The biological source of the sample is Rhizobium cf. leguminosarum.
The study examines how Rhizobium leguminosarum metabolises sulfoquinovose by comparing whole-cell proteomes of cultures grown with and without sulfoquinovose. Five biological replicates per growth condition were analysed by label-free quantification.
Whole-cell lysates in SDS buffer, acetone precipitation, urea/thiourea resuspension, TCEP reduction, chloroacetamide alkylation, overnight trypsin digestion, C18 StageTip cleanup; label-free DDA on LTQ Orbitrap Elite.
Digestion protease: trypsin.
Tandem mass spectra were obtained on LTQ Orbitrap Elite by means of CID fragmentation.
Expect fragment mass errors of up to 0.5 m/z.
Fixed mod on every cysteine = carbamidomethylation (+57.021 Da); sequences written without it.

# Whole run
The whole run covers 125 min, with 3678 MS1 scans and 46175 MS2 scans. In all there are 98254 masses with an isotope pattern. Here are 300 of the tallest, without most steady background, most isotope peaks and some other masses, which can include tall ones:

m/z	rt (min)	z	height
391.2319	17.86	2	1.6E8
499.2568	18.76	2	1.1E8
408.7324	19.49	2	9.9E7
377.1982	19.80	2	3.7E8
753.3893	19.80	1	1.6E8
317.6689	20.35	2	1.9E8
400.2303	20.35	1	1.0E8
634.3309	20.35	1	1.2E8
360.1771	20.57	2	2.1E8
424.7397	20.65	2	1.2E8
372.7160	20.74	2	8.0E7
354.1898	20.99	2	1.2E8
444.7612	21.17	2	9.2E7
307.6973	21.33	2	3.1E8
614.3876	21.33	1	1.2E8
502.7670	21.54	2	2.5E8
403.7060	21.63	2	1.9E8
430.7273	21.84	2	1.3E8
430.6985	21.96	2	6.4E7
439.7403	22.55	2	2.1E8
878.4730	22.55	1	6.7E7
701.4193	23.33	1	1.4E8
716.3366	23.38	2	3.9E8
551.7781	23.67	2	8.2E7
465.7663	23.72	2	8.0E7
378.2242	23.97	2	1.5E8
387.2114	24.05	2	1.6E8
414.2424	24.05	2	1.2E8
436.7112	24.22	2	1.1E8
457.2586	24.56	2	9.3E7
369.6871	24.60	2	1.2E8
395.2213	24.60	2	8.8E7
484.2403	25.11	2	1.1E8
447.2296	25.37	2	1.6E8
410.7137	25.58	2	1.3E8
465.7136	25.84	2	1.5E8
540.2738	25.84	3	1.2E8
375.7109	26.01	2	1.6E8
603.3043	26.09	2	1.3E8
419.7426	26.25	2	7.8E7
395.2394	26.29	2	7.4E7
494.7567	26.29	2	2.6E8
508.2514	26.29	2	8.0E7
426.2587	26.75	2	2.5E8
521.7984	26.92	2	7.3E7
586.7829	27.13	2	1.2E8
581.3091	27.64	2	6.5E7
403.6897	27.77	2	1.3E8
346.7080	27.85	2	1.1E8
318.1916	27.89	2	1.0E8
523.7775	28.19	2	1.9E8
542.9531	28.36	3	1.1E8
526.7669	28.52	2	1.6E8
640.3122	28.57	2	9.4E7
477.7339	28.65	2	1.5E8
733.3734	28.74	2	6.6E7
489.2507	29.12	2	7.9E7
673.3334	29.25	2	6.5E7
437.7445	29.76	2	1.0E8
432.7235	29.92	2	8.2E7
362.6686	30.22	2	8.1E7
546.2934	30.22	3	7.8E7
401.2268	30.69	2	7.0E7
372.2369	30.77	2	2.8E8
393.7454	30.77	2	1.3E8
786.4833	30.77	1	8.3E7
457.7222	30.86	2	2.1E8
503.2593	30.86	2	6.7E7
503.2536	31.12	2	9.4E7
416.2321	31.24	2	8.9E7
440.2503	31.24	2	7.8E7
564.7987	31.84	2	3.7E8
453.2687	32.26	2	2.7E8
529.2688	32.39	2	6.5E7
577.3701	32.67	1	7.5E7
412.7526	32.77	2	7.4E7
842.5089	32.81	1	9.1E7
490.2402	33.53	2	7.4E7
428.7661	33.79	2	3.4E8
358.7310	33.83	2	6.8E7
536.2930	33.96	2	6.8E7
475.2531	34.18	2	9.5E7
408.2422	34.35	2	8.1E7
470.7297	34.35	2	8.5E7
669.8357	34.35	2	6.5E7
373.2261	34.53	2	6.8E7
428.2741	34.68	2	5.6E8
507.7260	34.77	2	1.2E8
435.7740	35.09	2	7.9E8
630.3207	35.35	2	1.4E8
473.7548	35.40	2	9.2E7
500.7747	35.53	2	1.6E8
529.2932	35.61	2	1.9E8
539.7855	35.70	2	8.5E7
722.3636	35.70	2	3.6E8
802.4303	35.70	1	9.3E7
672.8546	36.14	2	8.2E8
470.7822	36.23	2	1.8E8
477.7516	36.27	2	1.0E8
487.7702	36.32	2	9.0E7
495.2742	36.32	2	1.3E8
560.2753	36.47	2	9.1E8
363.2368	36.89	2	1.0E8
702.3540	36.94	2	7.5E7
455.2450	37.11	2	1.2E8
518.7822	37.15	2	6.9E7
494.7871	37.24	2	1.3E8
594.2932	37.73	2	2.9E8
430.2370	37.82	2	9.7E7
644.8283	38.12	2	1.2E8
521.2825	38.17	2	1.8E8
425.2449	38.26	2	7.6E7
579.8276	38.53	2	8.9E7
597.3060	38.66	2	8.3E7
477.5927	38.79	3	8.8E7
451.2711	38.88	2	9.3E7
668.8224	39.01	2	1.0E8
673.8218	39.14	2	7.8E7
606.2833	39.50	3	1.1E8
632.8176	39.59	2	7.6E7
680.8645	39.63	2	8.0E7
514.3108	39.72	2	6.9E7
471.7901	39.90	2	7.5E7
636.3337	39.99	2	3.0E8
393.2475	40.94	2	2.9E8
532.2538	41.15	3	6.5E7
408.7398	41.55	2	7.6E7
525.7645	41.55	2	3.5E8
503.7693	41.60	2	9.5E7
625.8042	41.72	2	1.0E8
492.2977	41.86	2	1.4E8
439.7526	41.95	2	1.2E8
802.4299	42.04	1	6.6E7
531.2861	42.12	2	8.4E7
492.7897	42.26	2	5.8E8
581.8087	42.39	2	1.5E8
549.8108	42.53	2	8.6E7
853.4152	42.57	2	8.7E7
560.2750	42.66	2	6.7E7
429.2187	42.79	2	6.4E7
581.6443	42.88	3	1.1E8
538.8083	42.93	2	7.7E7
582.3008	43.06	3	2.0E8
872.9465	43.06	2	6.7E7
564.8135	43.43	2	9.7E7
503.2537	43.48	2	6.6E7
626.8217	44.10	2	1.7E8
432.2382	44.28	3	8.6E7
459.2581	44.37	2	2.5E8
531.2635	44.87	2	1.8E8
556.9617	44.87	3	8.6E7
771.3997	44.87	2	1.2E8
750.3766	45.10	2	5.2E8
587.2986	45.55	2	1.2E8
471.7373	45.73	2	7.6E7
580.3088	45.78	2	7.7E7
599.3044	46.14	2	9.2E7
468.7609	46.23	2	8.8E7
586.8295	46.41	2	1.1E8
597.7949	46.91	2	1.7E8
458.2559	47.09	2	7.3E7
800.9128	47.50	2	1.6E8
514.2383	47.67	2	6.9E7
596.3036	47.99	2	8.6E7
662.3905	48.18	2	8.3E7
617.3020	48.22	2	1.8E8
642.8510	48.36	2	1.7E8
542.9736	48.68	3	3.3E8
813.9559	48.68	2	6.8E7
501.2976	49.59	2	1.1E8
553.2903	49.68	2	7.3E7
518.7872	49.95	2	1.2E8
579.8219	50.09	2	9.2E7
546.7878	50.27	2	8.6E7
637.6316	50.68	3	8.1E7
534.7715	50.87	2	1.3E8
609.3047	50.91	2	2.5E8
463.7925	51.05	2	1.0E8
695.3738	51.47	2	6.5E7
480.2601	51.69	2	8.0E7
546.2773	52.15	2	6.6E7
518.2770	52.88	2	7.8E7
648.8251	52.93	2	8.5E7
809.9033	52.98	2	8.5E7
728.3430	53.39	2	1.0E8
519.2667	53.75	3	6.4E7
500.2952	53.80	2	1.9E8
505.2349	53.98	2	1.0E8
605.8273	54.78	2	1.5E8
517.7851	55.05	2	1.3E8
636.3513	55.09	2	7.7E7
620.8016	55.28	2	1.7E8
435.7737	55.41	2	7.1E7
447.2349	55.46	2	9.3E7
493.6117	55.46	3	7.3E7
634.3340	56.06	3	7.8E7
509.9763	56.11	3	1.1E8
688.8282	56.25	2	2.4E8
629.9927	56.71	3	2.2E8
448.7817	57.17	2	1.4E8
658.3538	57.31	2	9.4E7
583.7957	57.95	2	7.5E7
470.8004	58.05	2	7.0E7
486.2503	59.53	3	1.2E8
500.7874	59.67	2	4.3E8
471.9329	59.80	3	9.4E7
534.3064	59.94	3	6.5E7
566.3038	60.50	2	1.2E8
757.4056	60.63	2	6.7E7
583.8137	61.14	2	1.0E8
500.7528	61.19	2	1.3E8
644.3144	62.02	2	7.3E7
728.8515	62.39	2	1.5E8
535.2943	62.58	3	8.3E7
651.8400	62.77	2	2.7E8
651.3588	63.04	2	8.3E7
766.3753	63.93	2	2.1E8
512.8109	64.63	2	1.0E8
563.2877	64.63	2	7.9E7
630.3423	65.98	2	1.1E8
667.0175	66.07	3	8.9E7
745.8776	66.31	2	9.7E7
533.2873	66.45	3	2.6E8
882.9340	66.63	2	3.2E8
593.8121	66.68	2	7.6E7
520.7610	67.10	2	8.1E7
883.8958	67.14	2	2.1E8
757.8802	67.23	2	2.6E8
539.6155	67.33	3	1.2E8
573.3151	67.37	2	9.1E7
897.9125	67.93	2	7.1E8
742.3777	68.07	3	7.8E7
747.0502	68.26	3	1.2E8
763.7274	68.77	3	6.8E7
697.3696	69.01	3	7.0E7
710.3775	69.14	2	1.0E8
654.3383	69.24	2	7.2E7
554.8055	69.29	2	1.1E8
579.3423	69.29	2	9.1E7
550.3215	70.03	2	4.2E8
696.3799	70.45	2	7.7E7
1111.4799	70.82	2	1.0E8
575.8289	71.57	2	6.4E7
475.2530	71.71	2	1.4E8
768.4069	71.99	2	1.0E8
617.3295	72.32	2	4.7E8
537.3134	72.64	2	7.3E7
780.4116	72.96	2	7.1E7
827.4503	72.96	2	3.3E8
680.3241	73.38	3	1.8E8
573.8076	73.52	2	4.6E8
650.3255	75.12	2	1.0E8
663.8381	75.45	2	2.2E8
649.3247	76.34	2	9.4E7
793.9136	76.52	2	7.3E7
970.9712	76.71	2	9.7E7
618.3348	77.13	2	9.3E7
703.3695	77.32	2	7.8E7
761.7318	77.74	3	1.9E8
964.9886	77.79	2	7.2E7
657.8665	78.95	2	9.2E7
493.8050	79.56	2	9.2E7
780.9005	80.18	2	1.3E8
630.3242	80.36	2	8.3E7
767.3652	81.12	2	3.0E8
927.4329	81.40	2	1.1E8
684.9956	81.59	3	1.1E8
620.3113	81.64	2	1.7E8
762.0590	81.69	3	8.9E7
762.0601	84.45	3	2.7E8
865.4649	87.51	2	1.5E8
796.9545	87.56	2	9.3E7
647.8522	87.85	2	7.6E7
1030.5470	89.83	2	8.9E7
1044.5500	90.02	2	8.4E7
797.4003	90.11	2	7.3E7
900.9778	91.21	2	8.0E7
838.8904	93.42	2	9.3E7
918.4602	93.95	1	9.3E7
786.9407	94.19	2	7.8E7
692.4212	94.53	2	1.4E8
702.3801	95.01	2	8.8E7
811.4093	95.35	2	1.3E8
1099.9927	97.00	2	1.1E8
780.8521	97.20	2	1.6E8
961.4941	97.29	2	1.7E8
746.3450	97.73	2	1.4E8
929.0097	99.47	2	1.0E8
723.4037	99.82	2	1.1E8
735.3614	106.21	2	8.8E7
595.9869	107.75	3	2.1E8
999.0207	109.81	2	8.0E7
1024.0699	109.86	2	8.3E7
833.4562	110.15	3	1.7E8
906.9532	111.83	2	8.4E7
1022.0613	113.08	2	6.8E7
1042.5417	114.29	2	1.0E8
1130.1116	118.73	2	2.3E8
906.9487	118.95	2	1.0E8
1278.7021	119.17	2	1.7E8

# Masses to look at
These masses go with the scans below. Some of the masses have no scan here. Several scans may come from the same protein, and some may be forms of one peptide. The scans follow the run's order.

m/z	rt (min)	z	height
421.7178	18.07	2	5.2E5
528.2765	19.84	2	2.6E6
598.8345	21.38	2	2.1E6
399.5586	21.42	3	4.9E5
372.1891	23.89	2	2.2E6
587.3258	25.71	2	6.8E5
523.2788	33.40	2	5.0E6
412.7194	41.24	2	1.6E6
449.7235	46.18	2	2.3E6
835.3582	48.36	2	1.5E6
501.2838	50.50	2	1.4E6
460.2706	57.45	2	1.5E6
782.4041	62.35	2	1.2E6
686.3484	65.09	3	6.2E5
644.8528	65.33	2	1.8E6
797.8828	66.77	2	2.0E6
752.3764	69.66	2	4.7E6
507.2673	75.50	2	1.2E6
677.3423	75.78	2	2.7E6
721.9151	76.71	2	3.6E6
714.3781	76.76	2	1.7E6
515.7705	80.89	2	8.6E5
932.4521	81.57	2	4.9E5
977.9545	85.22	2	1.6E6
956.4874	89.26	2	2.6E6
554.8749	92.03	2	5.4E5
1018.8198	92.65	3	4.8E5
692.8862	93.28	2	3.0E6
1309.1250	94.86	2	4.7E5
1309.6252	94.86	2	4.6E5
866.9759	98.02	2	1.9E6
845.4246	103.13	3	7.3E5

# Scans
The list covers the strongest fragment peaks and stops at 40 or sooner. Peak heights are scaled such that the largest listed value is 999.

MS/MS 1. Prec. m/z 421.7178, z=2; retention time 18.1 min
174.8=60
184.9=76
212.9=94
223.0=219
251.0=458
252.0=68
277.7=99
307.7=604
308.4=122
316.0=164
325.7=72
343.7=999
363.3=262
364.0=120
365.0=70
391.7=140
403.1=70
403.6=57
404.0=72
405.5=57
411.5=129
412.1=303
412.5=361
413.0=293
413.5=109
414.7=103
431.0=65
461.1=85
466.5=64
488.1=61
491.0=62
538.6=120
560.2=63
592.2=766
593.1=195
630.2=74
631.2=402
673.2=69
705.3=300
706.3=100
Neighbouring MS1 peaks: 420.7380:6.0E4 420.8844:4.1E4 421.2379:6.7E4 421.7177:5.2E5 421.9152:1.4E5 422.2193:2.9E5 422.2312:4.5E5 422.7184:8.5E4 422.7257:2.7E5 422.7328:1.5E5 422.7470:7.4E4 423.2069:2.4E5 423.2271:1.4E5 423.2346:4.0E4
Rank 1: HLMNATR
Confidence: 65%
Not ruled out: other (confidence 35%)
Protein: D-glycerate dehydrogenase (HLI17_20395, A0A7Y2R7D7, Rhizobium laguerreae), if the peptide is right
Labelled peaks: y1 174.8; a2 223.0; b2 251.0; b3-H2O 364.0; prec-H2O++ 412.5; y4 461.1; y5 592.2; y5 isotope 593.1; y6 705.3; y6 isotope 706.3

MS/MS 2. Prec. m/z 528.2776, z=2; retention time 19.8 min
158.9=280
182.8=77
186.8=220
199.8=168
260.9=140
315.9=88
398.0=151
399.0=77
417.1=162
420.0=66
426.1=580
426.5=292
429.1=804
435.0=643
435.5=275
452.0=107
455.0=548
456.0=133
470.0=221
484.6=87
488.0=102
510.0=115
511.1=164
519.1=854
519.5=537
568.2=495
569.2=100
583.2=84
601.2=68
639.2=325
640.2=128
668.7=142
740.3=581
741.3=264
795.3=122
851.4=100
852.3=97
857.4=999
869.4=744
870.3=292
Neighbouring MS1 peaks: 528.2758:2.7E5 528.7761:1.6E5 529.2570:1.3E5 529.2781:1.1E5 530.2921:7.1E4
Rank 1: SVETALGHGGK
Confidence: 99%
Not ruled out: none
Protein: a variant or close relative of TRAP transporter substrate-binding protein (HLI17_10750, A0A7Y2R3Q5, Rhizobium laguerreae)
Labelled peaks: a2 158.9; b2 186.8; y3 260.9; b3 315.9; y4 398.0; b4 417.1; y9++ 435.0; y5 455.0; y5 isotope 456.0; b5-H2O 470.0; y10++ 484.6; b5 488.0; prec-H2O++ 519.1; y6 568.2; y6 isotope 569.2; b6-H2O 583.2; b6 601.2; y7 639.2; y8 740.3; y8 isotope 741.3; b8 795.3; y9 869.4; y9 isotope 870.3

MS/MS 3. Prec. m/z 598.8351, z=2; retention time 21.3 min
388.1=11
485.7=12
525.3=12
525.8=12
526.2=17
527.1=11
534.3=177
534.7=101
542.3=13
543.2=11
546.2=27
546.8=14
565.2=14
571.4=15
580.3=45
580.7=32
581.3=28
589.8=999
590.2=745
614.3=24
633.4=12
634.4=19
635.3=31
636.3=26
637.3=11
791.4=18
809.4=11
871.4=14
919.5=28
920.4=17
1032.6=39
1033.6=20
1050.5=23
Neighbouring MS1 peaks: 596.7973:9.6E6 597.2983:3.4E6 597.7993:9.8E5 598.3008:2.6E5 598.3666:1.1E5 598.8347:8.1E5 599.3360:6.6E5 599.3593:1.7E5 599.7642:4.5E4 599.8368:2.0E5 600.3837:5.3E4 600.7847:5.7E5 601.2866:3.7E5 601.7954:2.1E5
Rank 1: EPVTRPEQLK
Confidence: 99%
Not ruled out: none
Protein: TRAP transporter substrate-binding protein (HLI17_10750, A0A7Y2R3Q5, Rhizobium laguerreae)
Labelled peaks: y9++ 534.3; prec-H2O++ 589.8; y5 614.3; b8-H2O 919.5; b9-H2O 1032.6

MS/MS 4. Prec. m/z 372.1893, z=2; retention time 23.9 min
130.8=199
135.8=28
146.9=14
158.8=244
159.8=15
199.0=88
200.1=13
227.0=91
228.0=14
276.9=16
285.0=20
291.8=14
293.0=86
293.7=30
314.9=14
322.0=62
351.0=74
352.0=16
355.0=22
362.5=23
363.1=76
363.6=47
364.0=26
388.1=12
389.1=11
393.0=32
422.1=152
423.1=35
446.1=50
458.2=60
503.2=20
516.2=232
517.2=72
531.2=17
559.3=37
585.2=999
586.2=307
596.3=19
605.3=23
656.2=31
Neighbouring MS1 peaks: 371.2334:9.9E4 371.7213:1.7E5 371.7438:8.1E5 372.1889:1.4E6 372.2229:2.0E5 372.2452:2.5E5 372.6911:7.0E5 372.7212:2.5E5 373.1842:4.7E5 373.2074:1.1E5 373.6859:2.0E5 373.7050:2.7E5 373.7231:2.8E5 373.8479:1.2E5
Rank 1: SAYAGFK
Confidence: 99%
Not ruled out: none
Protein: TRAP transporter substrate-binding protein (HLI17_10750, A0A7Y2R3Q5, Rhizobium laguerreae)
Labelled peaks: a2 130.8; immonium Y 135.8; b2 158.8; y5++ 293.0; b3 322.0; y3 351.0; y3 isotope 352.0; prec-H2O++ 363.1; b4 393.0; y4 422.1; y4 isotope 423.1; y5 585.2; y5 isotope 586.2; y6 656.2

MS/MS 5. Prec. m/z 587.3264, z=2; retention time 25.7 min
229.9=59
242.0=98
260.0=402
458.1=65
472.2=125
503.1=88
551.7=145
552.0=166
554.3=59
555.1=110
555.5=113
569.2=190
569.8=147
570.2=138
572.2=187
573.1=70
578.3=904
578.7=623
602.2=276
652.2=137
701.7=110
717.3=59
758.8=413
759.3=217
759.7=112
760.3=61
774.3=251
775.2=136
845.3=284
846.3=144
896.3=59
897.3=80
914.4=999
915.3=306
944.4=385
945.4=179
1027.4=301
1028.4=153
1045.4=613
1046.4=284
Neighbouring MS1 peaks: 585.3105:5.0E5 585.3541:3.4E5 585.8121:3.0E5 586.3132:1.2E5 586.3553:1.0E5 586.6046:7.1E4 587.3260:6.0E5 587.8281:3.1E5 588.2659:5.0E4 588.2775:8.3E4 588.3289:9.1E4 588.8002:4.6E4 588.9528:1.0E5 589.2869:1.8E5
Rank 1: KTVAGDVGADLK
Confidence: 99%
Not ruled out: none
Protein: TRAP transporter substrate-binding protein (HLI17_10750, A0A7Y2R3Q5, Rhizobium laguerreae)
Labelled peaks: b2 229.9; y2-H2O 242.0; y2 260.0; y5 503.1; b6-H2O 554.3; b6-NH3 555.1; b6 572.2; b6 isotope 573.1; prec-H2O++ 578.3; y6 602.2; y7 717.3; y8 774.3; y8 isotope 775.2; y9 845.3; y9 isotope 846.3; b10-H2O 896.3; b10-NH3 897.3; b10 914.4; b10 isotope 915.3; y10 944.4; y10 isotope 945.4; b11 1027.4; y11 1045.4; y11 isotope 1046.4

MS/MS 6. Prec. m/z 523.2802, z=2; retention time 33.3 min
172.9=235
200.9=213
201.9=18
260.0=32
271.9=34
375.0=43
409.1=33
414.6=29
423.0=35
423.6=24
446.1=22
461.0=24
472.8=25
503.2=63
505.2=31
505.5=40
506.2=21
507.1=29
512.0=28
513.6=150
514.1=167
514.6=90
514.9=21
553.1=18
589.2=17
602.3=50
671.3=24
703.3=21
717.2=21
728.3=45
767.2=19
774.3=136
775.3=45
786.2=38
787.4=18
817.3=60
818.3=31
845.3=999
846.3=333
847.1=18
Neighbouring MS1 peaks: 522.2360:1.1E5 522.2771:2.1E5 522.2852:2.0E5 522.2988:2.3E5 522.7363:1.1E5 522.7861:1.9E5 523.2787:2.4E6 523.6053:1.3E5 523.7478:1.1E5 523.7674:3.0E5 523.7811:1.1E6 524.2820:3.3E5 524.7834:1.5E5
Against scan 5, this peptide measures about 128.09 Da lighter. Shared peaks include scan 5's y2, y5, y6, y7, y8 and y9. Shifted by that mass: that scan's b10 to 786.2 (b9 here).
Rank 1: TVAGDVGADLK
Confidence: 99%
Not ruled out: none
Protein: TRAP transporter substrate-binding protein (HLI17_10750, A0A7Y2R3Q5, Rhizobium laguerreae)
Labelled peaks: a2 172.9; b2 200.9; y2 260.0; b3 271.9; y3 375.0; y9++ 423.0; y4 446.1; y5 503.2; prec-H2O++ 514.1; y6 602.3; b8 671.3; y7 717.2; y8 774.3; y8 isotope 775.3; b9 786.2; b9 isotope 787.4; y9 845.3; y9 isotope 846.3

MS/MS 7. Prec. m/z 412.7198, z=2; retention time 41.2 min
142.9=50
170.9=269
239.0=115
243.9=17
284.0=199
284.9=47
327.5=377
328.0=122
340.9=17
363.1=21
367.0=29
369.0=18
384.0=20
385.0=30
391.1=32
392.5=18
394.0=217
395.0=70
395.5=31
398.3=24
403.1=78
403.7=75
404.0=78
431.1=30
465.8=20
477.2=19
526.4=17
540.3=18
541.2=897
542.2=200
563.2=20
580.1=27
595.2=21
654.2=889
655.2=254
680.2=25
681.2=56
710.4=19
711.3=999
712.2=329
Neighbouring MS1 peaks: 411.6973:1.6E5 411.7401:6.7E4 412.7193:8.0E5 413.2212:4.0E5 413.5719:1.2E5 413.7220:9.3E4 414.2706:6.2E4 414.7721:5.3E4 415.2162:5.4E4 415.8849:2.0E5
Rank 1: IGLFCSK
Confidence: 98%
Not ruled out: none
Protein: DUF2125 domain-containing protein (BMW22_23885, A0A1L3ZFA5, Rhizobium leguminosarum)
Labelled peaks: a2 142.9; b2 170.9; b3 284.0; y5++ 327.5; y3 394.0; y3 isotope 395.0; prec-H2O++ 403.7; b4 431.1; y4 541.2; y4 isotope 542.2; a5 563.2; y5 654.2; y5 isotope 655.2; y6 711.3; y6 isotope 712.2

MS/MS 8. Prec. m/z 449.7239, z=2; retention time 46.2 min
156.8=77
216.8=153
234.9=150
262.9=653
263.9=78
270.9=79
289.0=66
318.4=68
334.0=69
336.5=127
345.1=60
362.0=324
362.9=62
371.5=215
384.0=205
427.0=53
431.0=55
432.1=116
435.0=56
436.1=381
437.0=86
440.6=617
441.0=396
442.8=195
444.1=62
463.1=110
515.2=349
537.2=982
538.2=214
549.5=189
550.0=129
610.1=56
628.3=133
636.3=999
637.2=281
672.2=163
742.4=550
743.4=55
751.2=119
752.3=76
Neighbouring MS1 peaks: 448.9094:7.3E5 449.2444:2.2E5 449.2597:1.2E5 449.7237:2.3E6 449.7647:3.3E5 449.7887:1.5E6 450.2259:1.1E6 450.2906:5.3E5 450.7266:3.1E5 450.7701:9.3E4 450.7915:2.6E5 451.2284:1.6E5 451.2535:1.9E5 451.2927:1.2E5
Rank 1: FDVTFNR
Confidence: 99%
Not ruled out: none
Protein: D-glycerate dehydrogenase (HLI17_20395, A0A7Y2R7D7, Rhizobium laguerreae)
Labelled peaks: a2 234.9; b2 262.9; y2 289.0; a3 334.0; b3 362.0; b3 isotope 362.9; a4 435.0; y3 436.1; y3 isotope 437.0; prec-H2O++ 440.6; b4 463.1; y4 537.2; y4 isotope 538.2; b5 610.1; y5 636.3; y5 isotope 637.2; y6 751.2

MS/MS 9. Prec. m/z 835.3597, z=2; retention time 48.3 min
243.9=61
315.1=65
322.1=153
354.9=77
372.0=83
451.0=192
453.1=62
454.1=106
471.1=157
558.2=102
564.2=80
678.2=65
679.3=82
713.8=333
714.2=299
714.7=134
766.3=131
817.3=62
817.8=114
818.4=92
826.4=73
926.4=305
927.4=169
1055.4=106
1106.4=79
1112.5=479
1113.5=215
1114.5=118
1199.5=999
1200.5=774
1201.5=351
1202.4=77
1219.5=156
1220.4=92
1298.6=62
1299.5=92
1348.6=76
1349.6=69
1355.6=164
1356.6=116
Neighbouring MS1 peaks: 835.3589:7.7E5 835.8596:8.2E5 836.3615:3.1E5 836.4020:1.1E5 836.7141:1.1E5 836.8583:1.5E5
Rank 1: DQAGVSGECSDIEFR
Confidence: 99%
Not ruled out: none
Protein: DUF2125 domain-containing protein (BMW22_23885, A0A1L3ZFA5, Rhizobium leguminosarum)
Labelled peaks: b2 243.9; b3 315.1; y2 322.1; b4-NH3 354.9; b4 372.0; y3 451.0; b5-H2O 453.1; b5-NH3 454.1; b5 471.1; b6 558.2; y4 564.2; y12++ 678.2; y5 679.3; y13++ 713.8; y6 766.3; prec-H2O++ 826.4; y7 926.4; y7 isotope 927.4; y8 1055.4; b11 1106.4; y9 1112.5; y9 isotope 1113.5; y10 1199.5; y10 isotope 1200.5; b12 1219.5; b12 isotope 1220.4; y11 1298.6; b13 1348.6; b13 isotope 1349.6; y12 1355.6; y12 isotope 1356.6

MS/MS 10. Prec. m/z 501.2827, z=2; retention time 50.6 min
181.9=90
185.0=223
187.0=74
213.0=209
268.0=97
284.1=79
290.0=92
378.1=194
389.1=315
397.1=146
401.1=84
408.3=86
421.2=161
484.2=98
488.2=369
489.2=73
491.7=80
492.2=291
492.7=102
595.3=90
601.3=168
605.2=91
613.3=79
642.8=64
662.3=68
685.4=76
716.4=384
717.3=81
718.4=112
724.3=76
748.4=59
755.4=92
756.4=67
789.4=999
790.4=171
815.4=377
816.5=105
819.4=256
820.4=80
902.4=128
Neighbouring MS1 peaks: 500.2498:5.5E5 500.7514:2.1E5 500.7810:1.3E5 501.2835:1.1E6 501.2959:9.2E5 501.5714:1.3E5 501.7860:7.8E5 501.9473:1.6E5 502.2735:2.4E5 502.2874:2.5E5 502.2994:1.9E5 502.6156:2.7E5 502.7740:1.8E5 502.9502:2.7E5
Rank 1: VSVDLVVDR
Confidence: 99%
Not ruled out: none
Protein: DUF2125 domain-containing protein (BMW22_23885, A0A1L3ZFA5, Rhizobium leguminosarum)
Labelled peaks: b2 187.0; y2 290.0; y3 389.1; b4 401.1; y7++ 408.3; y4 488.2; y4 isotope 489.2; prec-H2O++ 492.2; b6-H2O 595.3; y5 601.3; b6 613.3; y6 716.4; y6 isotope 717.3; y7 815.4; y7 isotope 816.5; y8 902.4

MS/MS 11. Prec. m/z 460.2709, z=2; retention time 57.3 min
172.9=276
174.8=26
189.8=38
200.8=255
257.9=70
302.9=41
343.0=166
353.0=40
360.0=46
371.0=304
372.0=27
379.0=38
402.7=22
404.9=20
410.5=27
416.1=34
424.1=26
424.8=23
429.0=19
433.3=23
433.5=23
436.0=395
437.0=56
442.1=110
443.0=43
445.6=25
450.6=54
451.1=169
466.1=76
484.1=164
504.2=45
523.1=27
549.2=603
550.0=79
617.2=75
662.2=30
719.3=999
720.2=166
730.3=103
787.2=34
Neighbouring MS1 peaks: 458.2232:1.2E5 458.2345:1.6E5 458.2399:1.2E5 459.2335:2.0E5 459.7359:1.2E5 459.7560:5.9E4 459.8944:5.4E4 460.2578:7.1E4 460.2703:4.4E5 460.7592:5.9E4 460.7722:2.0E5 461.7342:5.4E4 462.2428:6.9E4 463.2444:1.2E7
Rank 1: TVGIIGFGR
Confidence: 99%
Not ruled out: none
Protein: D-glycerate dehydrogenase (HLI17_20395, A0A7Y2R7D7, Rhizobium laguerreae)
Labelled peaks: a2 172.9; y1 174.8; b2 200.8; b3 257.9; a4 343.0; b4-H2O 353.0; y7++ 360.0; b4 371.0; b4 isotope 372.0; y3 379.0; y4 436.0; y4 isotope 437.0; prec-H2O++ 451.1; b5-H2O 466.1; b5 484.1; b6-H2O 523.1; y5 549.2; y5 isotope 550.0; y6 662.2; y7 719.3; y7 isotope 720.2

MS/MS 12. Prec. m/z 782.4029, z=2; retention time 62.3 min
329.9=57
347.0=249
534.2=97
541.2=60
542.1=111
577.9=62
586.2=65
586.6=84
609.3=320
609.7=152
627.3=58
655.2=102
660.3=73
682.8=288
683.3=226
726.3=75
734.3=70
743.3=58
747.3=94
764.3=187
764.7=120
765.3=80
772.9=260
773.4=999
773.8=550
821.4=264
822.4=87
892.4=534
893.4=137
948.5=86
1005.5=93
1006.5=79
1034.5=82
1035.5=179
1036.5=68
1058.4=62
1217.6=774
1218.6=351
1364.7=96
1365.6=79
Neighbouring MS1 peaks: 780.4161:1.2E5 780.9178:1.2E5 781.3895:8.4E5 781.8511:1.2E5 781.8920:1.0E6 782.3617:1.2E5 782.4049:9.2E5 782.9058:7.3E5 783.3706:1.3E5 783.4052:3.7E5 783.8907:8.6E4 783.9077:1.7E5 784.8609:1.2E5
Rank 1: QAFPDIASTVNTATK
Confidence: 99%
Not ruled out: none
Protein: DUF2125 domain-containing protein (BMW22_23885, A0A1L3ZFA5, Rhizobium leguminosarum)
Labelled peaks: b3-NH3 329.9; b3 347.0; y5 534.2; b5-H2O 541.2; b5-NH3 542.1; y12++ 609.3; b6-NH3 655.2; y13++ 682.8; b7-NH3 726.3; y7 734.3; b7 743.3; prec-H2O++ 773.4; y8 821.4; y8 isotope 822.4; y9 892.4; y9 isotope 893.4; y10 1005.5; y12 1217.6; y12 isotope 1218.6; y13 1364.7; y13 isotope 1365.6

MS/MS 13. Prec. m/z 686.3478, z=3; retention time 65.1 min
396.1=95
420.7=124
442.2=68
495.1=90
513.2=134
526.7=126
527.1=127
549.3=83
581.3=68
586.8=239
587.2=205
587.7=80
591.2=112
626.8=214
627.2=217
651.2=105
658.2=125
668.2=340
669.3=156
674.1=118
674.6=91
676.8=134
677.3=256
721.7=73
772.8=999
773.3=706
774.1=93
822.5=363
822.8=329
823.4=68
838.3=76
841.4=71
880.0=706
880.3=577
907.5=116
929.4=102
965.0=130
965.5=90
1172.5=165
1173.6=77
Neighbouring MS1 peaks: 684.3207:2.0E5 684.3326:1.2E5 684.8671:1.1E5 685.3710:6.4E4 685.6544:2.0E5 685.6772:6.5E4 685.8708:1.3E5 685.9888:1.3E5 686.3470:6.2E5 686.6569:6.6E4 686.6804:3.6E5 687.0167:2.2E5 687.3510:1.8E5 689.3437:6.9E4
Rank 1: GAGLDVYEAEPDVPEALRR
Confidence: 99%
Not ruled out: none
Protein: D-glycerate dehydrogenase (HLI17_20395, A0A7Y2R7D7, Rhizobium laguerreae)
Labelled peaks: b5-H2O 396.1; y7++ 420.7; b6 513.2; y9++ 527.1; y15+++ 587.2; y10++ 591.2; y11++ 627.2; y13++ 772.8; y14++ 822.5; y15++ 880.0; y17++ 965.0

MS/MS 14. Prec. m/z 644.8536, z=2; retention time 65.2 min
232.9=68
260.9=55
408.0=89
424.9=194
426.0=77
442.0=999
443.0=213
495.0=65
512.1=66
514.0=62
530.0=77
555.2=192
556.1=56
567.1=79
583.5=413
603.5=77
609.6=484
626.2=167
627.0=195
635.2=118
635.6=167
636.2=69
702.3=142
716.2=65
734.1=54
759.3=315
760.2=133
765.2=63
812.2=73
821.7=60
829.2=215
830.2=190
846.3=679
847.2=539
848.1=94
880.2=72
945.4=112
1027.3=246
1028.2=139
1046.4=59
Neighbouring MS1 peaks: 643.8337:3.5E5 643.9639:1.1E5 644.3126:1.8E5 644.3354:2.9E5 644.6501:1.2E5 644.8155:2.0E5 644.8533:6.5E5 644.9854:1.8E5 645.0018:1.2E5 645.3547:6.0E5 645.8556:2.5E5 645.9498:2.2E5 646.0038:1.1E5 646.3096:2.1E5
Rank 1: GNATVSGFIPLGR
Confidence: 99%
Not ruled out: none
Protein: DUF2125 domain-containing protein (BMW22_23885, A0A1L3ZFA5, Rhizobium leguminosarum)
Labelled peaks: b5-H2O or y4-NH3 424.9; y4 442.0; b5 443.0; b6-H2O 512.1; b6 530.0; y5 555.2; y5 isotope 556.1; prec-H2O++ 635.6; y6 702.3; b8-H2O 716.2; b8 734.1; y7 759.3; y7 isotope 760.2; b9-H2O 829.2; y8 846.3; y9 945.4; y10 1046.4

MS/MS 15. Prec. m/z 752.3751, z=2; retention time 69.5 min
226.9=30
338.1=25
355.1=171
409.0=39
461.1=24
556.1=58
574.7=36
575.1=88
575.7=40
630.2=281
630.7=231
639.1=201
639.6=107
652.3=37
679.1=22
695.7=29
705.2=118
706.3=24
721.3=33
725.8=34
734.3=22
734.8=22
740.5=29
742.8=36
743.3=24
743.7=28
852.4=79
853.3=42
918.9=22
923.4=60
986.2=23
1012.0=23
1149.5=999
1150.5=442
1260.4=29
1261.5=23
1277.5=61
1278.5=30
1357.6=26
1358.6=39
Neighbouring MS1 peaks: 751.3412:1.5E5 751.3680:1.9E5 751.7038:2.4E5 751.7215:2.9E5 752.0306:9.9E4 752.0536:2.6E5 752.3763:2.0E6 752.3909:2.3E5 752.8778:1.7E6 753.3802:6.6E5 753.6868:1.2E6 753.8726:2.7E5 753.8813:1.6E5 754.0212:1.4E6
Rank 1: LLQPEAFDEWQK
Confidence: 99%
Not ruled out: none
Protein: TRAP transporter substrate-binding protein (HLI17_10750, A0A7Y2R3Q5, Rhizobium laguerreae)
Labelled peaks: b3-NH3 338.1; b3 355.1; y3 461.1; y9++ 575.1; y10-H2O++ 630.2; y10++ 639.1; b6 652.3; y11++ 695.7; y5 705.2; y5 isotope 706.3; y6 852.4; y6 isotope 853.3; y7 923.4; y9 1149.5; y9 isotope 1150.5; y10-NH3 1260.4; y10-NH3 isotope 1261.5; y10 1277.5; y10 isotope 1278.5; b11 1357.6

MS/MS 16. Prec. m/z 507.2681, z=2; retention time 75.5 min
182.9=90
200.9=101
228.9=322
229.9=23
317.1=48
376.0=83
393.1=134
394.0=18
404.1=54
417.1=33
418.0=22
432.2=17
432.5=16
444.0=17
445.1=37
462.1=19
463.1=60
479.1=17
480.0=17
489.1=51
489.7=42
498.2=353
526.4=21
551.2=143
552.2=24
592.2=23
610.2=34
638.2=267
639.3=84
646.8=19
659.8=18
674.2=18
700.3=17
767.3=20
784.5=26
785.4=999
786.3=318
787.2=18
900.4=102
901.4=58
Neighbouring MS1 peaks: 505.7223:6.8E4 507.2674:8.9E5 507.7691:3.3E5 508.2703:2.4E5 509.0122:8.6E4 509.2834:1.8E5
Rank 1: LDFSFSGLK
Confidence: 99%
Not ruled out: none
Protein: tRNA N6-adenosine threonylcarbamoyltransferase (tsaD, B5ZTC5, Rhizobium leguminosarum)
Labelled peaks: a2 200.9; b2 228.9; y3 317.1; b3 376.0; y7++ 393.1; y4 404.1; b4-H2O 445.1; b4 463.1; prec-H2O++ 498.2; y5 551.2; y5 isotope 552.2; b5-H2O 592.2; b5 610.2; y6 638.2; y6 isotope 639.3; y7-H2O 767.3; y7 785.4; y7 isotope 786.3; y8 900.4; y8 isotope 901.4

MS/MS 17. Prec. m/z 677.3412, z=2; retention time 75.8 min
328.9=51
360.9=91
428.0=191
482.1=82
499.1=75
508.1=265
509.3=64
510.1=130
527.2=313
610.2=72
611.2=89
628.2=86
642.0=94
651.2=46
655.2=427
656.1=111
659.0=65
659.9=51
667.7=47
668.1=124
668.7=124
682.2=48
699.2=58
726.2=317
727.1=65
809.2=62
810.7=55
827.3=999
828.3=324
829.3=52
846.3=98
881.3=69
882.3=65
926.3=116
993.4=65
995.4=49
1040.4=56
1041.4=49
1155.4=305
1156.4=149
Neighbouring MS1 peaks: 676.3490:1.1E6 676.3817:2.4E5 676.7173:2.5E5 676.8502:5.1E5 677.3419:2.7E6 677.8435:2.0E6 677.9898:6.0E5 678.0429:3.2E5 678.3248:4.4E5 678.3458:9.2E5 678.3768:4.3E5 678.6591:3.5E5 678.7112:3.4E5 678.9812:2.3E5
Rank 1: VVDNVTAFFEGR
Confidence: 99%
Not ruled out: none
Protein: D-glycerate dehydrogenase (HLI17_20395, A0A7Y2R7D7, Rhizobium laguerreae)
Labelled peaks: y3 360.9; b4 428.0; a5 499.1; y4 508.1; b5-NH3 510.1; b5 527.2; b6-H2O 610.2; b6-NH3 611.2; b6 628.2; y5 655.2; y5 isotope 656.1; prec-H2O++ 668.1; b7-NH3 682.2; b7 699.2; y6 726.2; y6 isotope 727.1; y7-H2O 809.2; y7 827.3; y7 isotope 828.3; b8 846.3; y8 926.3; b9 993.4; y9 1040.4; y10 1155.4; y10 isotope 1156.4

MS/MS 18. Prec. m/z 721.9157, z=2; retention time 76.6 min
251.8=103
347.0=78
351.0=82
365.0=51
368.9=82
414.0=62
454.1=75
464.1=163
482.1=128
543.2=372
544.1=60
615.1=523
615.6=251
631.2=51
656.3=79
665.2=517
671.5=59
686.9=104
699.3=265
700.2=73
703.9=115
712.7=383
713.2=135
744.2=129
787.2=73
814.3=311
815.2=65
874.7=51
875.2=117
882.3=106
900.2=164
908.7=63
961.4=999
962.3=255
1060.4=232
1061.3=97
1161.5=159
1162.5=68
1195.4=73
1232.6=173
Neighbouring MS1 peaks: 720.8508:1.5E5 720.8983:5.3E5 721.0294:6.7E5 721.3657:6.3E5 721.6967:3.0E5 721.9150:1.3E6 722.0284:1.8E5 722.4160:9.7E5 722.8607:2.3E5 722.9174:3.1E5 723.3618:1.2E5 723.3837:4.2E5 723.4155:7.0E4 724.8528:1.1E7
Rank 1: LPATVFDGVPVVTK
Confidence: 99%
Not ruled out: none
Protein: D-glycerate dehydrogenase (HLI17_20395, A0A7Y2R7D7, Rhizobium laguerreae)
Labelled peaks: y3 347.0; b4-H2O 365.0; a5 454.1; b5-H2O 464.1; b5 482.1; y5 543.2; y5 isotope 544.1; y13-H2O++ 656.3; y13++ 665.2; y7 699.3; y7 isotope 700.2; prec-H2O++ 712.7; b7 744.2; y8 814.3; y8 isotope 815.2; b9-H2O 882.3; b9 900.2; y9 961.4; y9 isotope 962.3; y10 1060.4; y10 isotope 1061.3; y11 1161.5; y11 isotope 1162.5; b12 1195.4; y12 1232.6

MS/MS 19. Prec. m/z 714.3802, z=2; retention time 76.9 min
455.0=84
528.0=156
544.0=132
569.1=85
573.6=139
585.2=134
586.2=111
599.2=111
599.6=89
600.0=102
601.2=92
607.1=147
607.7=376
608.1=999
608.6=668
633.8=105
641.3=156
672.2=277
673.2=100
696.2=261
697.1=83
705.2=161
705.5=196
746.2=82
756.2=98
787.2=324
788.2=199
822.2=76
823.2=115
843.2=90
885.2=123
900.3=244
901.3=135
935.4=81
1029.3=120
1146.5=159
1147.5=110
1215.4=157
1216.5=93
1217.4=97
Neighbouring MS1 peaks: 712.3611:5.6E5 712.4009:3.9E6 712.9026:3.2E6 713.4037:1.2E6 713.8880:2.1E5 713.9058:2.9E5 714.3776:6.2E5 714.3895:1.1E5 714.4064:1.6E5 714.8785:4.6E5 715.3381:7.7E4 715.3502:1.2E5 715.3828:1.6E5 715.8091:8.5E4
Rank 1: IVWELDSPAEIR
Confidence: 99%
Not ruled out: none
Protein: DUF2125 domain-containing protein (BMW22_23885, A0A1L3ZFA5, Rhizobium leguminosarum)
Labelled peaks: b4 528.0; y5 585.2; y10++ 608.1; b5 641.3; y6 672.2; y6 isotope 673.2; prec-H2O++ 705.2; b6 756.2; y7 787.2; y7 isotope 788.2; b7 843.2; y8 900.3; y8 isotope 901.3; y9 1029.3; y10 1215.4; y10 isotope 1216.5

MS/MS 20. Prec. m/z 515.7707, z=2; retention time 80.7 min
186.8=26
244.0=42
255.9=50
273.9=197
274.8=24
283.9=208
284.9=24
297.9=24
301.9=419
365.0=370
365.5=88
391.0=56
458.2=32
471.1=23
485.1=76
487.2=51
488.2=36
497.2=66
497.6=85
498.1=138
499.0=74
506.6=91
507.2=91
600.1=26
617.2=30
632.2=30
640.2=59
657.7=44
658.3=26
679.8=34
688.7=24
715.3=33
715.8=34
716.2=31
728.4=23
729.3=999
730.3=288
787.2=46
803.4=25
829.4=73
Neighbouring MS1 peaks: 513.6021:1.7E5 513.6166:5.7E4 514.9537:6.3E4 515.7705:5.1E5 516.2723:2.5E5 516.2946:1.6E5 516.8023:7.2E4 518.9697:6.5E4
Rank 1: DWPQIFPK
Confidence: 98%
Not ruled out: none
Protein: DUF2125 domain-containing protein (BMW22_23885, A0A1L3ZFA5, Rhizobium leguminosarum)
Labelled peaks: y2 244.0; a2 273.9; b2-H2O 283.9; b2 301.9; y6++ 365.0; y3 391.0; y7++ 458.2; y4-NH3 487.2; prec-H2O++ 506.6; y5 632.2; b5 640.2; y6 729.3; y6 isotope 730.3; b6 787.2

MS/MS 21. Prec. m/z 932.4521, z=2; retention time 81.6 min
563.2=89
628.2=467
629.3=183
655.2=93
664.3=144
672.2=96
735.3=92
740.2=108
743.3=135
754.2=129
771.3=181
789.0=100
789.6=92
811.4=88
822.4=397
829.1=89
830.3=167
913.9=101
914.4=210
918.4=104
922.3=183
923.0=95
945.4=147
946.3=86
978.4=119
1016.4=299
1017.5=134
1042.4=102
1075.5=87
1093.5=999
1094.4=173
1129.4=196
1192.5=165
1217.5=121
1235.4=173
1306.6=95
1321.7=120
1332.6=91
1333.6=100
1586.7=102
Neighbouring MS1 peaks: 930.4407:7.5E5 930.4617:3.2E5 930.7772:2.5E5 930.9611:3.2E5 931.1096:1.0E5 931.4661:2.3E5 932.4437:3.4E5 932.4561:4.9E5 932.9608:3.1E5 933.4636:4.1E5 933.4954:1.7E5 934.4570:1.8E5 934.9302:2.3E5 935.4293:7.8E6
Rank 1: IDVDDNVN[Deamidated]GVSATFGALR
Confidence: 90%
Not ruled out: none
Protein: DUF2125 domain-containing protein (BMW22_23885, A0A1L3ZFA5, Rhizobium leguminosarum)
Labelled peaks: y5 563.2; b6-NH3 655.2; y6 664.3; b6 672.2; y7 735.3; a7 743.3; b7-NH3 754.2; b7 771.3; y8 822.4; y10 978.4; b10 1042.4; y11-H2O 1075.5; y11 1093.5; y11 isotope 1094.4; b11 1129.4; y12 1192.5; y13 1306.6

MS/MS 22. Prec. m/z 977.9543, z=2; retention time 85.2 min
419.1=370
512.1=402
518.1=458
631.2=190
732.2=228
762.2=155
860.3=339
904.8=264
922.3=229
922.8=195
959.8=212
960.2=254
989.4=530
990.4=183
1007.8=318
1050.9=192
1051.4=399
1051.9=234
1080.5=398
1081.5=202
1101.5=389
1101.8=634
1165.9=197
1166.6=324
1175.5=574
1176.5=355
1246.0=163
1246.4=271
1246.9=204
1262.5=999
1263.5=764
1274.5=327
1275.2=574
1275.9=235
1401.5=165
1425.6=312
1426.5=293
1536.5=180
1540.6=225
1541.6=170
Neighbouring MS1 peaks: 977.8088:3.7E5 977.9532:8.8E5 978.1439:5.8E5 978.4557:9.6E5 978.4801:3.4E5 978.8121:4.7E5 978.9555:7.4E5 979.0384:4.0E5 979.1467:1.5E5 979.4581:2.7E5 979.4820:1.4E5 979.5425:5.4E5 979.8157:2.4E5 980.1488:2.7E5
Rank 1: no confident match

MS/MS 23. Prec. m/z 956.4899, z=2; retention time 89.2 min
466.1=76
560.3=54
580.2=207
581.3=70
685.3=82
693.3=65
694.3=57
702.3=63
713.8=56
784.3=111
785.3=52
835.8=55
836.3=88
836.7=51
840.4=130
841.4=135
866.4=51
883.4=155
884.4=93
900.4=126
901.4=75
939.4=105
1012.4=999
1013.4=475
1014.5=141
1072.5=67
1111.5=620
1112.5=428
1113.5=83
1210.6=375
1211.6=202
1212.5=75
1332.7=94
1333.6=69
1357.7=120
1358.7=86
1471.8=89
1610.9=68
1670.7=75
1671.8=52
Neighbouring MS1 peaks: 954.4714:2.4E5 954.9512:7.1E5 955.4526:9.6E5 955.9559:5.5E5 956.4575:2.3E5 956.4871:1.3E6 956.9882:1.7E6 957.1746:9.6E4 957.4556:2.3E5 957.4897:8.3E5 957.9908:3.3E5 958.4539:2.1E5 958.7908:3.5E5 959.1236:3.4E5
Rank 1: LQAQNFVVGDFINYGAR
Confidence: 99%
Not ruled out: none
Protein: TRAP transporter substrate-binding protein (HLI17_10750, A0A7Y2R3Q5, Rhizobium laguerreae)
Labelled peaks: y4 466.1; y5 580.2; y5 isotope 581.3; b6-NH3 685.3; y6 693.3; b6 702.3; b7-NH3 784.3; b7-NH3 isotope 785.3; y15++ 836.3; y7 840.4; b8-NH3 883.4; b8-NH3 isotope 884.4; b8 900.4; b8 isotope 901.4; b9-H2O 939.4; y9 1012.4; y9 isotope 1013.4; b10 1072.5; y10 1111.5; y10 isotope 1112.5; y11 1210.6; y11 isotope 1211.6; b12 1332.7; b12 isotope 1333.6; y12 1357.7; y12 isotope 1358.7; y13 1471.8; y15 1670.7; y15 isotope 1671.8

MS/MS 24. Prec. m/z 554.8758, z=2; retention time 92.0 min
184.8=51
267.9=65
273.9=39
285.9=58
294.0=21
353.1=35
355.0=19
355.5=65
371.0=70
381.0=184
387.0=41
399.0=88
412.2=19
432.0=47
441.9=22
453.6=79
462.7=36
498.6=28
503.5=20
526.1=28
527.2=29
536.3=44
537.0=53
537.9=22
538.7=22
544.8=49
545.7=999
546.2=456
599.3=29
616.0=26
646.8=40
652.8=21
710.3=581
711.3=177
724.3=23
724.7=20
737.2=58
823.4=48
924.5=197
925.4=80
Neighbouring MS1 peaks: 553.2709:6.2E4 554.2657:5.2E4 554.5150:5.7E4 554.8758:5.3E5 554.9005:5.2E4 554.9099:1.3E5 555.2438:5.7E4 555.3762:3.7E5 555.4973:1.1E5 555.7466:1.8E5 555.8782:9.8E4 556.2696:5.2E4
Rank 1: IATLPLLLVR
Confidence: 99%
Not ruled out: none
Protein: LysR family transcriptional regulator (EHI47_29825, A0A444HNG7, Rhizobium leguminosarum)
Labelled peaks: b2 184.8; b3-H2O 267.9; y2 273.9; b3 285.9; y6++ 355.5; a4 371.0; b4-H2O 381.0; y3 387.0; b4 399.0; y8++ 462.7; prec-H2O++ 545.7; y6 710.3; y6 isotope 711.3; y7 823.4; y8 924.5; y8 isotope 925.4

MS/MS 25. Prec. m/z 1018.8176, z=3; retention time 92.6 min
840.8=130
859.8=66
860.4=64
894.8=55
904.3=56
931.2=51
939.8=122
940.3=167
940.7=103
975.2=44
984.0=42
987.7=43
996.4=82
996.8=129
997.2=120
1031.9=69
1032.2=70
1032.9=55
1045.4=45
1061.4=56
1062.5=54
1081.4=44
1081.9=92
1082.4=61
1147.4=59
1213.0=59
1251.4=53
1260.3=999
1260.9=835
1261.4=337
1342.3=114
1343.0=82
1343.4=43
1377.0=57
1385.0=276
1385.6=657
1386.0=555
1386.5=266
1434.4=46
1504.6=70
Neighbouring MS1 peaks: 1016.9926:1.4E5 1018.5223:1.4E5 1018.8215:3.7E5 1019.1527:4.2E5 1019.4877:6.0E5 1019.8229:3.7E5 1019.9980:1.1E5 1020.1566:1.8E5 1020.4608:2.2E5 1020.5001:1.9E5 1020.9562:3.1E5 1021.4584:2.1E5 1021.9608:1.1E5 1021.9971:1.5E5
Rank 1: none found

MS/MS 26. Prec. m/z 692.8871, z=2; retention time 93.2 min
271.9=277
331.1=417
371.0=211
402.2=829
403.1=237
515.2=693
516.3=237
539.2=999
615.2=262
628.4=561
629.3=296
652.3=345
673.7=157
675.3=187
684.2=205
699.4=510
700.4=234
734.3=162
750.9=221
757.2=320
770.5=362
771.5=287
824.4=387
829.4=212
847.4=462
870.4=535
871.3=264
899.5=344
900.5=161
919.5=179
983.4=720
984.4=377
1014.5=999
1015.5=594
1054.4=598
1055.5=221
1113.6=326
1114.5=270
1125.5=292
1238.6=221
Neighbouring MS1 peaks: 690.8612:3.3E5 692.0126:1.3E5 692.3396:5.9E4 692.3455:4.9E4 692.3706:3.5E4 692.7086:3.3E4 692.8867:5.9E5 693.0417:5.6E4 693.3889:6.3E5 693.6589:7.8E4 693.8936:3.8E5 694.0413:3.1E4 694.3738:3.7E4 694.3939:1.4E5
Rank 1: GDVVDEAALIAALK
Confidence: 99%
Not ruled out: none
Protein: D-glycerate dehydrogenase (HLI17_20395, A0A7Y2R7D7, Rhizobium laguerreae)
Labelled peaks: b3 271.9; y3 331.1; b4 371.0; y4 402.2; y4 isotope 403.1; y5 515.2; y5 isotope 516.3; b6 615.2; y6 628.4; y6 isotope 629.3; y7 699.4; y7 isotope 700.4; b8 757.2; y8 770.5; b9 870.4; b9 isotope 871.3; y9 899.5; y9 isotope 900.5; b10 983.4; b10 isotope 984.4; y10 1014.5; y10 isotope 1015.5; b11 1054.4; b11 isotope 1055.5; y11 1113.6; y11 isotope 1114.5; b12 1125.5; b13 1238.6

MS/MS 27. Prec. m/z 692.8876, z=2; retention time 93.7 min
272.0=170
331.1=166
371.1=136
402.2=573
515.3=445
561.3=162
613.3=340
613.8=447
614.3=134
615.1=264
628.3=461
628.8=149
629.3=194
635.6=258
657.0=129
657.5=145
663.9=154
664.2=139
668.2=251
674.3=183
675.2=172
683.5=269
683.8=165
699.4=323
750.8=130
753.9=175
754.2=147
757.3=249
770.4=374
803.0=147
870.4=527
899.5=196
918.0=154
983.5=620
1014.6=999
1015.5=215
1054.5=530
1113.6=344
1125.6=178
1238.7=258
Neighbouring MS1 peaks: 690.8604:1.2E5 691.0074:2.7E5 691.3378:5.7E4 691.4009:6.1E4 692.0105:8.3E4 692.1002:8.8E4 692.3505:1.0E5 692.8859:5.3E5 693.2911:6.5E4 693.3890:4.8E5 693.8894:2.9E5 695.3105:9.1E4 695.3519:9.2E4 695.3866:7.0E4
Same precursor as scan 26. Shared peaks include scan 26's y4, y5, y6, y7, y8, y9, y10 and y11.
Rank 1: GDVVDEAALIAALK
Confidence: 99%
Not ruled out: none
Protein: D-glycerate dehydrogenase (HLI17_20395, A0A7Y2R7D7, Rhizobium laguerreae)
Labelled peaks: b3 272.0; y3 331.1; b4 371.1; y4 402.2; y5 515.3; b6 615.1; y6 628.3; b7-H2O 668.2; prec-H2O++ 683.8; y7 699.4; b8 757.3; y8 770.4; b9 870.4; y9 899.5; b10 983.5; y10 1014.6; y10 isotope 1015.5; b11 1054.5; y11 1113.6; b12 1125.6; b13 1238.7

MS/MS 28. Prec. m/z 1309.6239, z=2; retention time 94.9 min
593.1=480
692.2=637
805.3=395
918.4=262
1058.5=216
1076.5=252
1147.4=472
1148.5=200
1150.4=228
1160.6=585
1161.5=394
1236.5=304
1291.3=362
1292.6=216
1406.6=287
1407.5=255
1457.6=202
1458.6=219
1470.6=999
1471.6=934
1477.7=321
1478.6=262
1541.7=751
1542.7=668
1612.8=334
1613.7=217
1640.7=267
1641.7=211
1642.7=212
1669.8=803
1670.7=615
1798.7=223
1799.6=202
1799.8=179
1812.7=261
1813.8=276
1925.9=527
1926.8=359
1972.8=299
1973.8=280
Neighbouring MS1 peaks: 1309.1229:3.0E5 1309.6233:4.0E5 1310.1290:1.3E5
Rank 1: AVFQQASSEGAAYFNQLIVDDESK as its M+1 isotope
Confidence: 98%
Not ruled out: none
Protein: TRAP transporter substrate-binding protein (HLI17_10750, A0A7Y2R3Q5, Rhizobium laguerreae)
Labelled peaks: y5 593.1; y6 692.2; y7 805.3; y8 918.4; b11-H2O 1058.5; b11 1076.5; b12 1147.4; b12 isotope 1148.5; y21++ 1150.4; y10 1160.6; y10 isotope 1161.5; b13-H2O 1292.6; b14 1457.6; b14 isotope 1458.6; y12 1470.6; y12 isotope 1471.6; y13 1541.7; y13 isotope 1542.7; y14 1612.8; y14 isotope 1613.7; y15 1669.8; y15 isotope 1670.7; y16 1798.7; y16 isotope 1799.6; b17 1812.7; b17 isotope 1813.8; b18 1925.9; b18 isotope 1926.8; y18 1972.8; y18 isotope 1973.8

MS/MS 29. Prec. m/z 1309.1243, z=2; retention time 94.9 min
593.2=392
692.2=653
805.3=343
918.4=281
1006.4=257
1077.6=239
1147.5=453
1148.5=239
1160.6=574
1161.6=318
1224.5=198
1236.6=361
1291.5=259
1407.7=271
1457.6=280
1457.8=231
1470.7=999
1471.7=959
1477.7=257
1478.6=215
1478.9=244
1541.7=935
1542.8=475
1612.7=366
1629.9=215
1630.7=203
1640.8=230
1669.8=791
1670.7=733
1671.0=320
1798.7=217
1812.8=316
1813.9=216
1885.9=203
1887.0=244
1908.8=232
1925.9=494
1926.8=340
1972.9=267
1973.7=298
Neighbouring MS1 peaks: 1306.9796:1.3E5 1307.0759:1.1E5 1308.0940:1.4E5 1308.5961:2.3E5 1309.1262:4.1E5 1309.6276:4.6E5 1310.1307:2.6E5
Rank 1: AVFQQASSEGAAYFNQLIVDDESK
Confidence: 99%
Not ruled out: none
Protein: TRAP transporter substrate-binding protein (HLI17_10750, A0A7Y2R3Q5, Rhizobium laguerreae)
Labelled peaks: y5 593.2; y6 692.2; y7 805.3; y8 918.4; y20-H2O++ 1077.6; b12 1147.5; b12 isotope 1148.5; y10 1160.6; y10 isotope 1161.6; y22++ 1224.5; b14 1457.6; y12 1470.7; y12 isotope 1471.7; y13 1541.7; y13 isotope 1542.8; y14 1612.7; y15 1669.8; y15 isotope 1670.7; y16 1798.7; b17 1812.8; b17 isotope 1813.9; y17 1885.9; y17 isotope 1887.0; b18-NH3 1908.8; b18 1925.9; b18 isotope 1926.8; y18 1972.9

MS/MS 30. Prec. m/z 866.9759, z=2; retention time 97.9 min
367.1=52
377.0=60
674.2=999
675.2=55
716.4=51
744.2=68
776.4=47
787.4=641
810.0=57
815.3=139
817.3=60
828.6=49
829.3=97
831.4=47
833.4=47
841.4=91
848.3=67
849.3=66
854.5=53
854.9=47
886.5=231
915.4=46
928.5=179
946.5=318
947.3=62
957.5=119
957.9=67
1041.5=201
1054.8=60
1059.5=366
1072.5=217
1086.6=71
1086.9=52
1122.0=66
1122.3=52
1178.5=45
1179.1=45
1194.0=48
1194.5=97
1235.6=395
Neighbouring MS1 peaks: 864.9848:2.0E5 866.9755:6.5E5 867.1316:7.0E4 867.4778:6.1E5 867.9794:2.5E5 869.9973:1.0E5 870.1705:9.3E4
Rank 1: LALSIYDAVLPTVSDR
Confidence: 99%
Not ruled out: none
Protein: D-glycerate dehydrogenase (HLI17_20395, A0A7Y2R7D7, Rhizobium laguerreae)
Labelled peaks: b4-H2O 367.1; y3 377.0; y6 674.2; y6 isotope 675.2; b7 776.4; y7 787.4; b8-H2O 829.3; y8 886.5; b9-H2O 928.5; b9 946.5; y9 957.5; b10-H2O 1041.5; b10 1059.5; y10 1072.5; y11 1235.6

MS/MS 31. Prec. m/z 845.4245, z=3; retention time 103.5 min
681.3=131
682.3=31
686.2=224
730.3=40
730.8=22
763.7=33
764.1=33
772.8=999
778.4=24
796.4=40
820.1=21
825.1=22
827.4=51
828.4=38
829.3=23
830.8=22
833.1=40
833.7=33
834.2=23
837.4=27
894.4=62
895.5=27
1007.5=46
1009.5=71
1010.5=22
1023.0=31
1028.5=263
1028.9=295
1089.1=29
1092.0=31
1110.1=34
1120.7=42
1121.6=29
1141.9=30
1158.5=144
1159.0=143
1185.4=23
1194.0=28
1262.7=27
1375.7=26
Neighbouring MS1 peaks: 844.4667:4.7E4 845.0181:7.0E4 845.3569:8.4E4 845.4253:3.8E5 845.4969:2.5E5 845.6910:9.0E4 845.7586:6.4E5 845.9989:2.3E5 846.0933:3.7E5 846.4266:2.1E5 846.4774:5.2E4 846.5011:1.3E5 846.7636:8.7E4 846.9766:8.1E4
Rank 1: no confident match

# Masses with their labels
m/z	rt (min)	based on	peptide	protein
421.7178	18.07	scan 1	HLMNATR (uncertain)	D-glycerate dehydrogenase (A0A7Y2R7D7), if the peptide is right
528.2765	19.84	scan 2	SVETALGHGGK	a variant or close relative of TRAP transporter substrate-binding protein (A0A7Y2R3Q5)
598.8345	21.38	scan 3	EPVTRPEQLK	TRAP transporter substrate-binding protein (A0A7Y2R3Q5)
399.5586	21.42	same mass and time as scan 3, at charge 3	EPVTRPEQLK	TRAP transporter substrate-binding protein (A0A7Y2R3Q5)
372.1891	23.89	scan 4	SAYAGFK	TRAP transporter substrate-binding protein (A0A7Y2R3Q5)
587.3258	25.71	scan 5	KTVAGDVGADLK	TRAP transporter substrate-binding protein (A0A7Y2R3Q5)
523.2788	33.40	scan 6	TVAGDVGADLK	TRAP transporter substrate-binding protein (A0A7Y2R3Q5)
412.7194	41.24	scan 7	IGLFCSK	DUF2125 domain-containing protein (A0A1L3ZFA5)
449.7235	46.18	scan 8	FDVTFNR	D-glycerate dehydrogenase (A0A7Y2R7D7)
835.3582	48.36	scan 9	DQAGVSGECSDIEFR	DUF2125 domain-containing protein (A0A1L3ZFA5)
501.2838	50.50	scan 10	VSVDLVVDR	DUF2125 domain-containing protein (A0A1L3ZFA5)
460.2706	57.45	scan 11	TVGIIGFGR	D-glycerate dehydrogenase (A0A7Y2R7D7)
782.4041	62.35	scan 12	QAFPDIASTVNTATK	DUF2125 domain-containing protein (A0A1L3ZFA5)
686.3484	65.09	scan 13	GAGLDVYEAEPDVPEALRR	D-glycerate dehydrogenase (A0A7Y2R7D7)
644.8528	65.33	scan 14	GNATVSGFIPLGR	DUF2125 domain-containing protein (A0A1L3ZFA5)
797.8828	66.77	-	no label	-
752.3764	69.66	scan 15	LLQPEAFDEWQK	TRAP transporter substrate-binding protein (A0A7Y2R3Q5)
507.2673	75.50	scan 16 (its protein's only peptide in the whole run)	LDFSFSGLK	tsaD (rests on one peptide)
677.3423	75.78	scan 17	VVDNVTAFFEGR	D-glycerate dehydrogenase (A0A7Y2R7D7)
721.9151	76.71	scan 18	LPATVFDGVPVVTK	D-glycerate dehydrogenase (A0A7Y2R7D7)
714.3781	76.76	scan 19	IVWELDSPAEIR	DUF2125 domain-containing protein (A0A1L3ZFA5)
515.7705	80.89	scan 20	DWPQIFPK	DUF2125 domain-containing protein (A0A1L3ZFA5)
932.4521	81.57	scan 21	IDVDDNVN[Deamidated]GVSATFGALR	DUF2125 domain-containing protein (A0A1L3ZFA5)
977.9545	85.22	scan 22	no label	-
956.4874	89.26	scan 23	LQAQNFVVGDFINYGAR	TRAP transporter substrate-binding protein (A0A7Y2R3Q5)
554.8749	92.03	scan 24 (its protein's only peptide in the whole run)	IATLPLLLVR	LysR family transcriptional regulator (A0A444HNG7) (rests on one peptide)
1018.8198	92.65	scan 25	no label	-
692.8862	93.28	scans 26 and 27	GDVVDEAALIAALK	D-glycerate dehydrogenase (A0A7Y2R7D7)
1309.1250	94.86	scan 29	AVFQQASSEGAAYFNQLIVDDESK	TRAP transporter substrate-binding protein (A0A7Y2R3Q5)
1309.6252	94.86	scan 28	AVFQQASSEGAAYFNQLIVDDESK as its M+1 isotope	TRAP transporter substrate-binding protein (A0A7Y2R3Q5)
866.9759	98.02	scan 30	LALSIYDAVLPTVSDR	D-glycerate dehydrogenase (A0A7Y2R7D7)
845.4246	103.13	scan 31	no label	-

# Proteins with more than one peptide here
- Scans 2, 3, 4, 5, 6, 15, 23, 28 and 29: 8 peptides of TRAP transporter substrate-binding protein (HLI17_10750, A0A7Y2R3Q5, Rhizobium laguerreae) or of its close relatives.
- Scans 7, 9, 10, 12, 14, 19, 20 and 21: 8 peptides of DUF2125 domain-containing protein (BMW22_23885, A0A1L3ZFA5, Rhizobium leguminosarum). These scans cover residues 55-69, 75-99, 110-121, 202-209, 287-301 and 313-334 of its 338 residues.
- Scans 8, 11, 13, 17, 18, 26, 27 and 30: 7 peptides of D-glycerate dehydrogenase (HLI17_20395, A0A7Y2R7D7, Rhizobium laguerreae). These scans cover residues 24-30, 42-71, 150-158, 243-256, 262-280 and 305-316 of its 323 residues. Scan 1 may belong here too.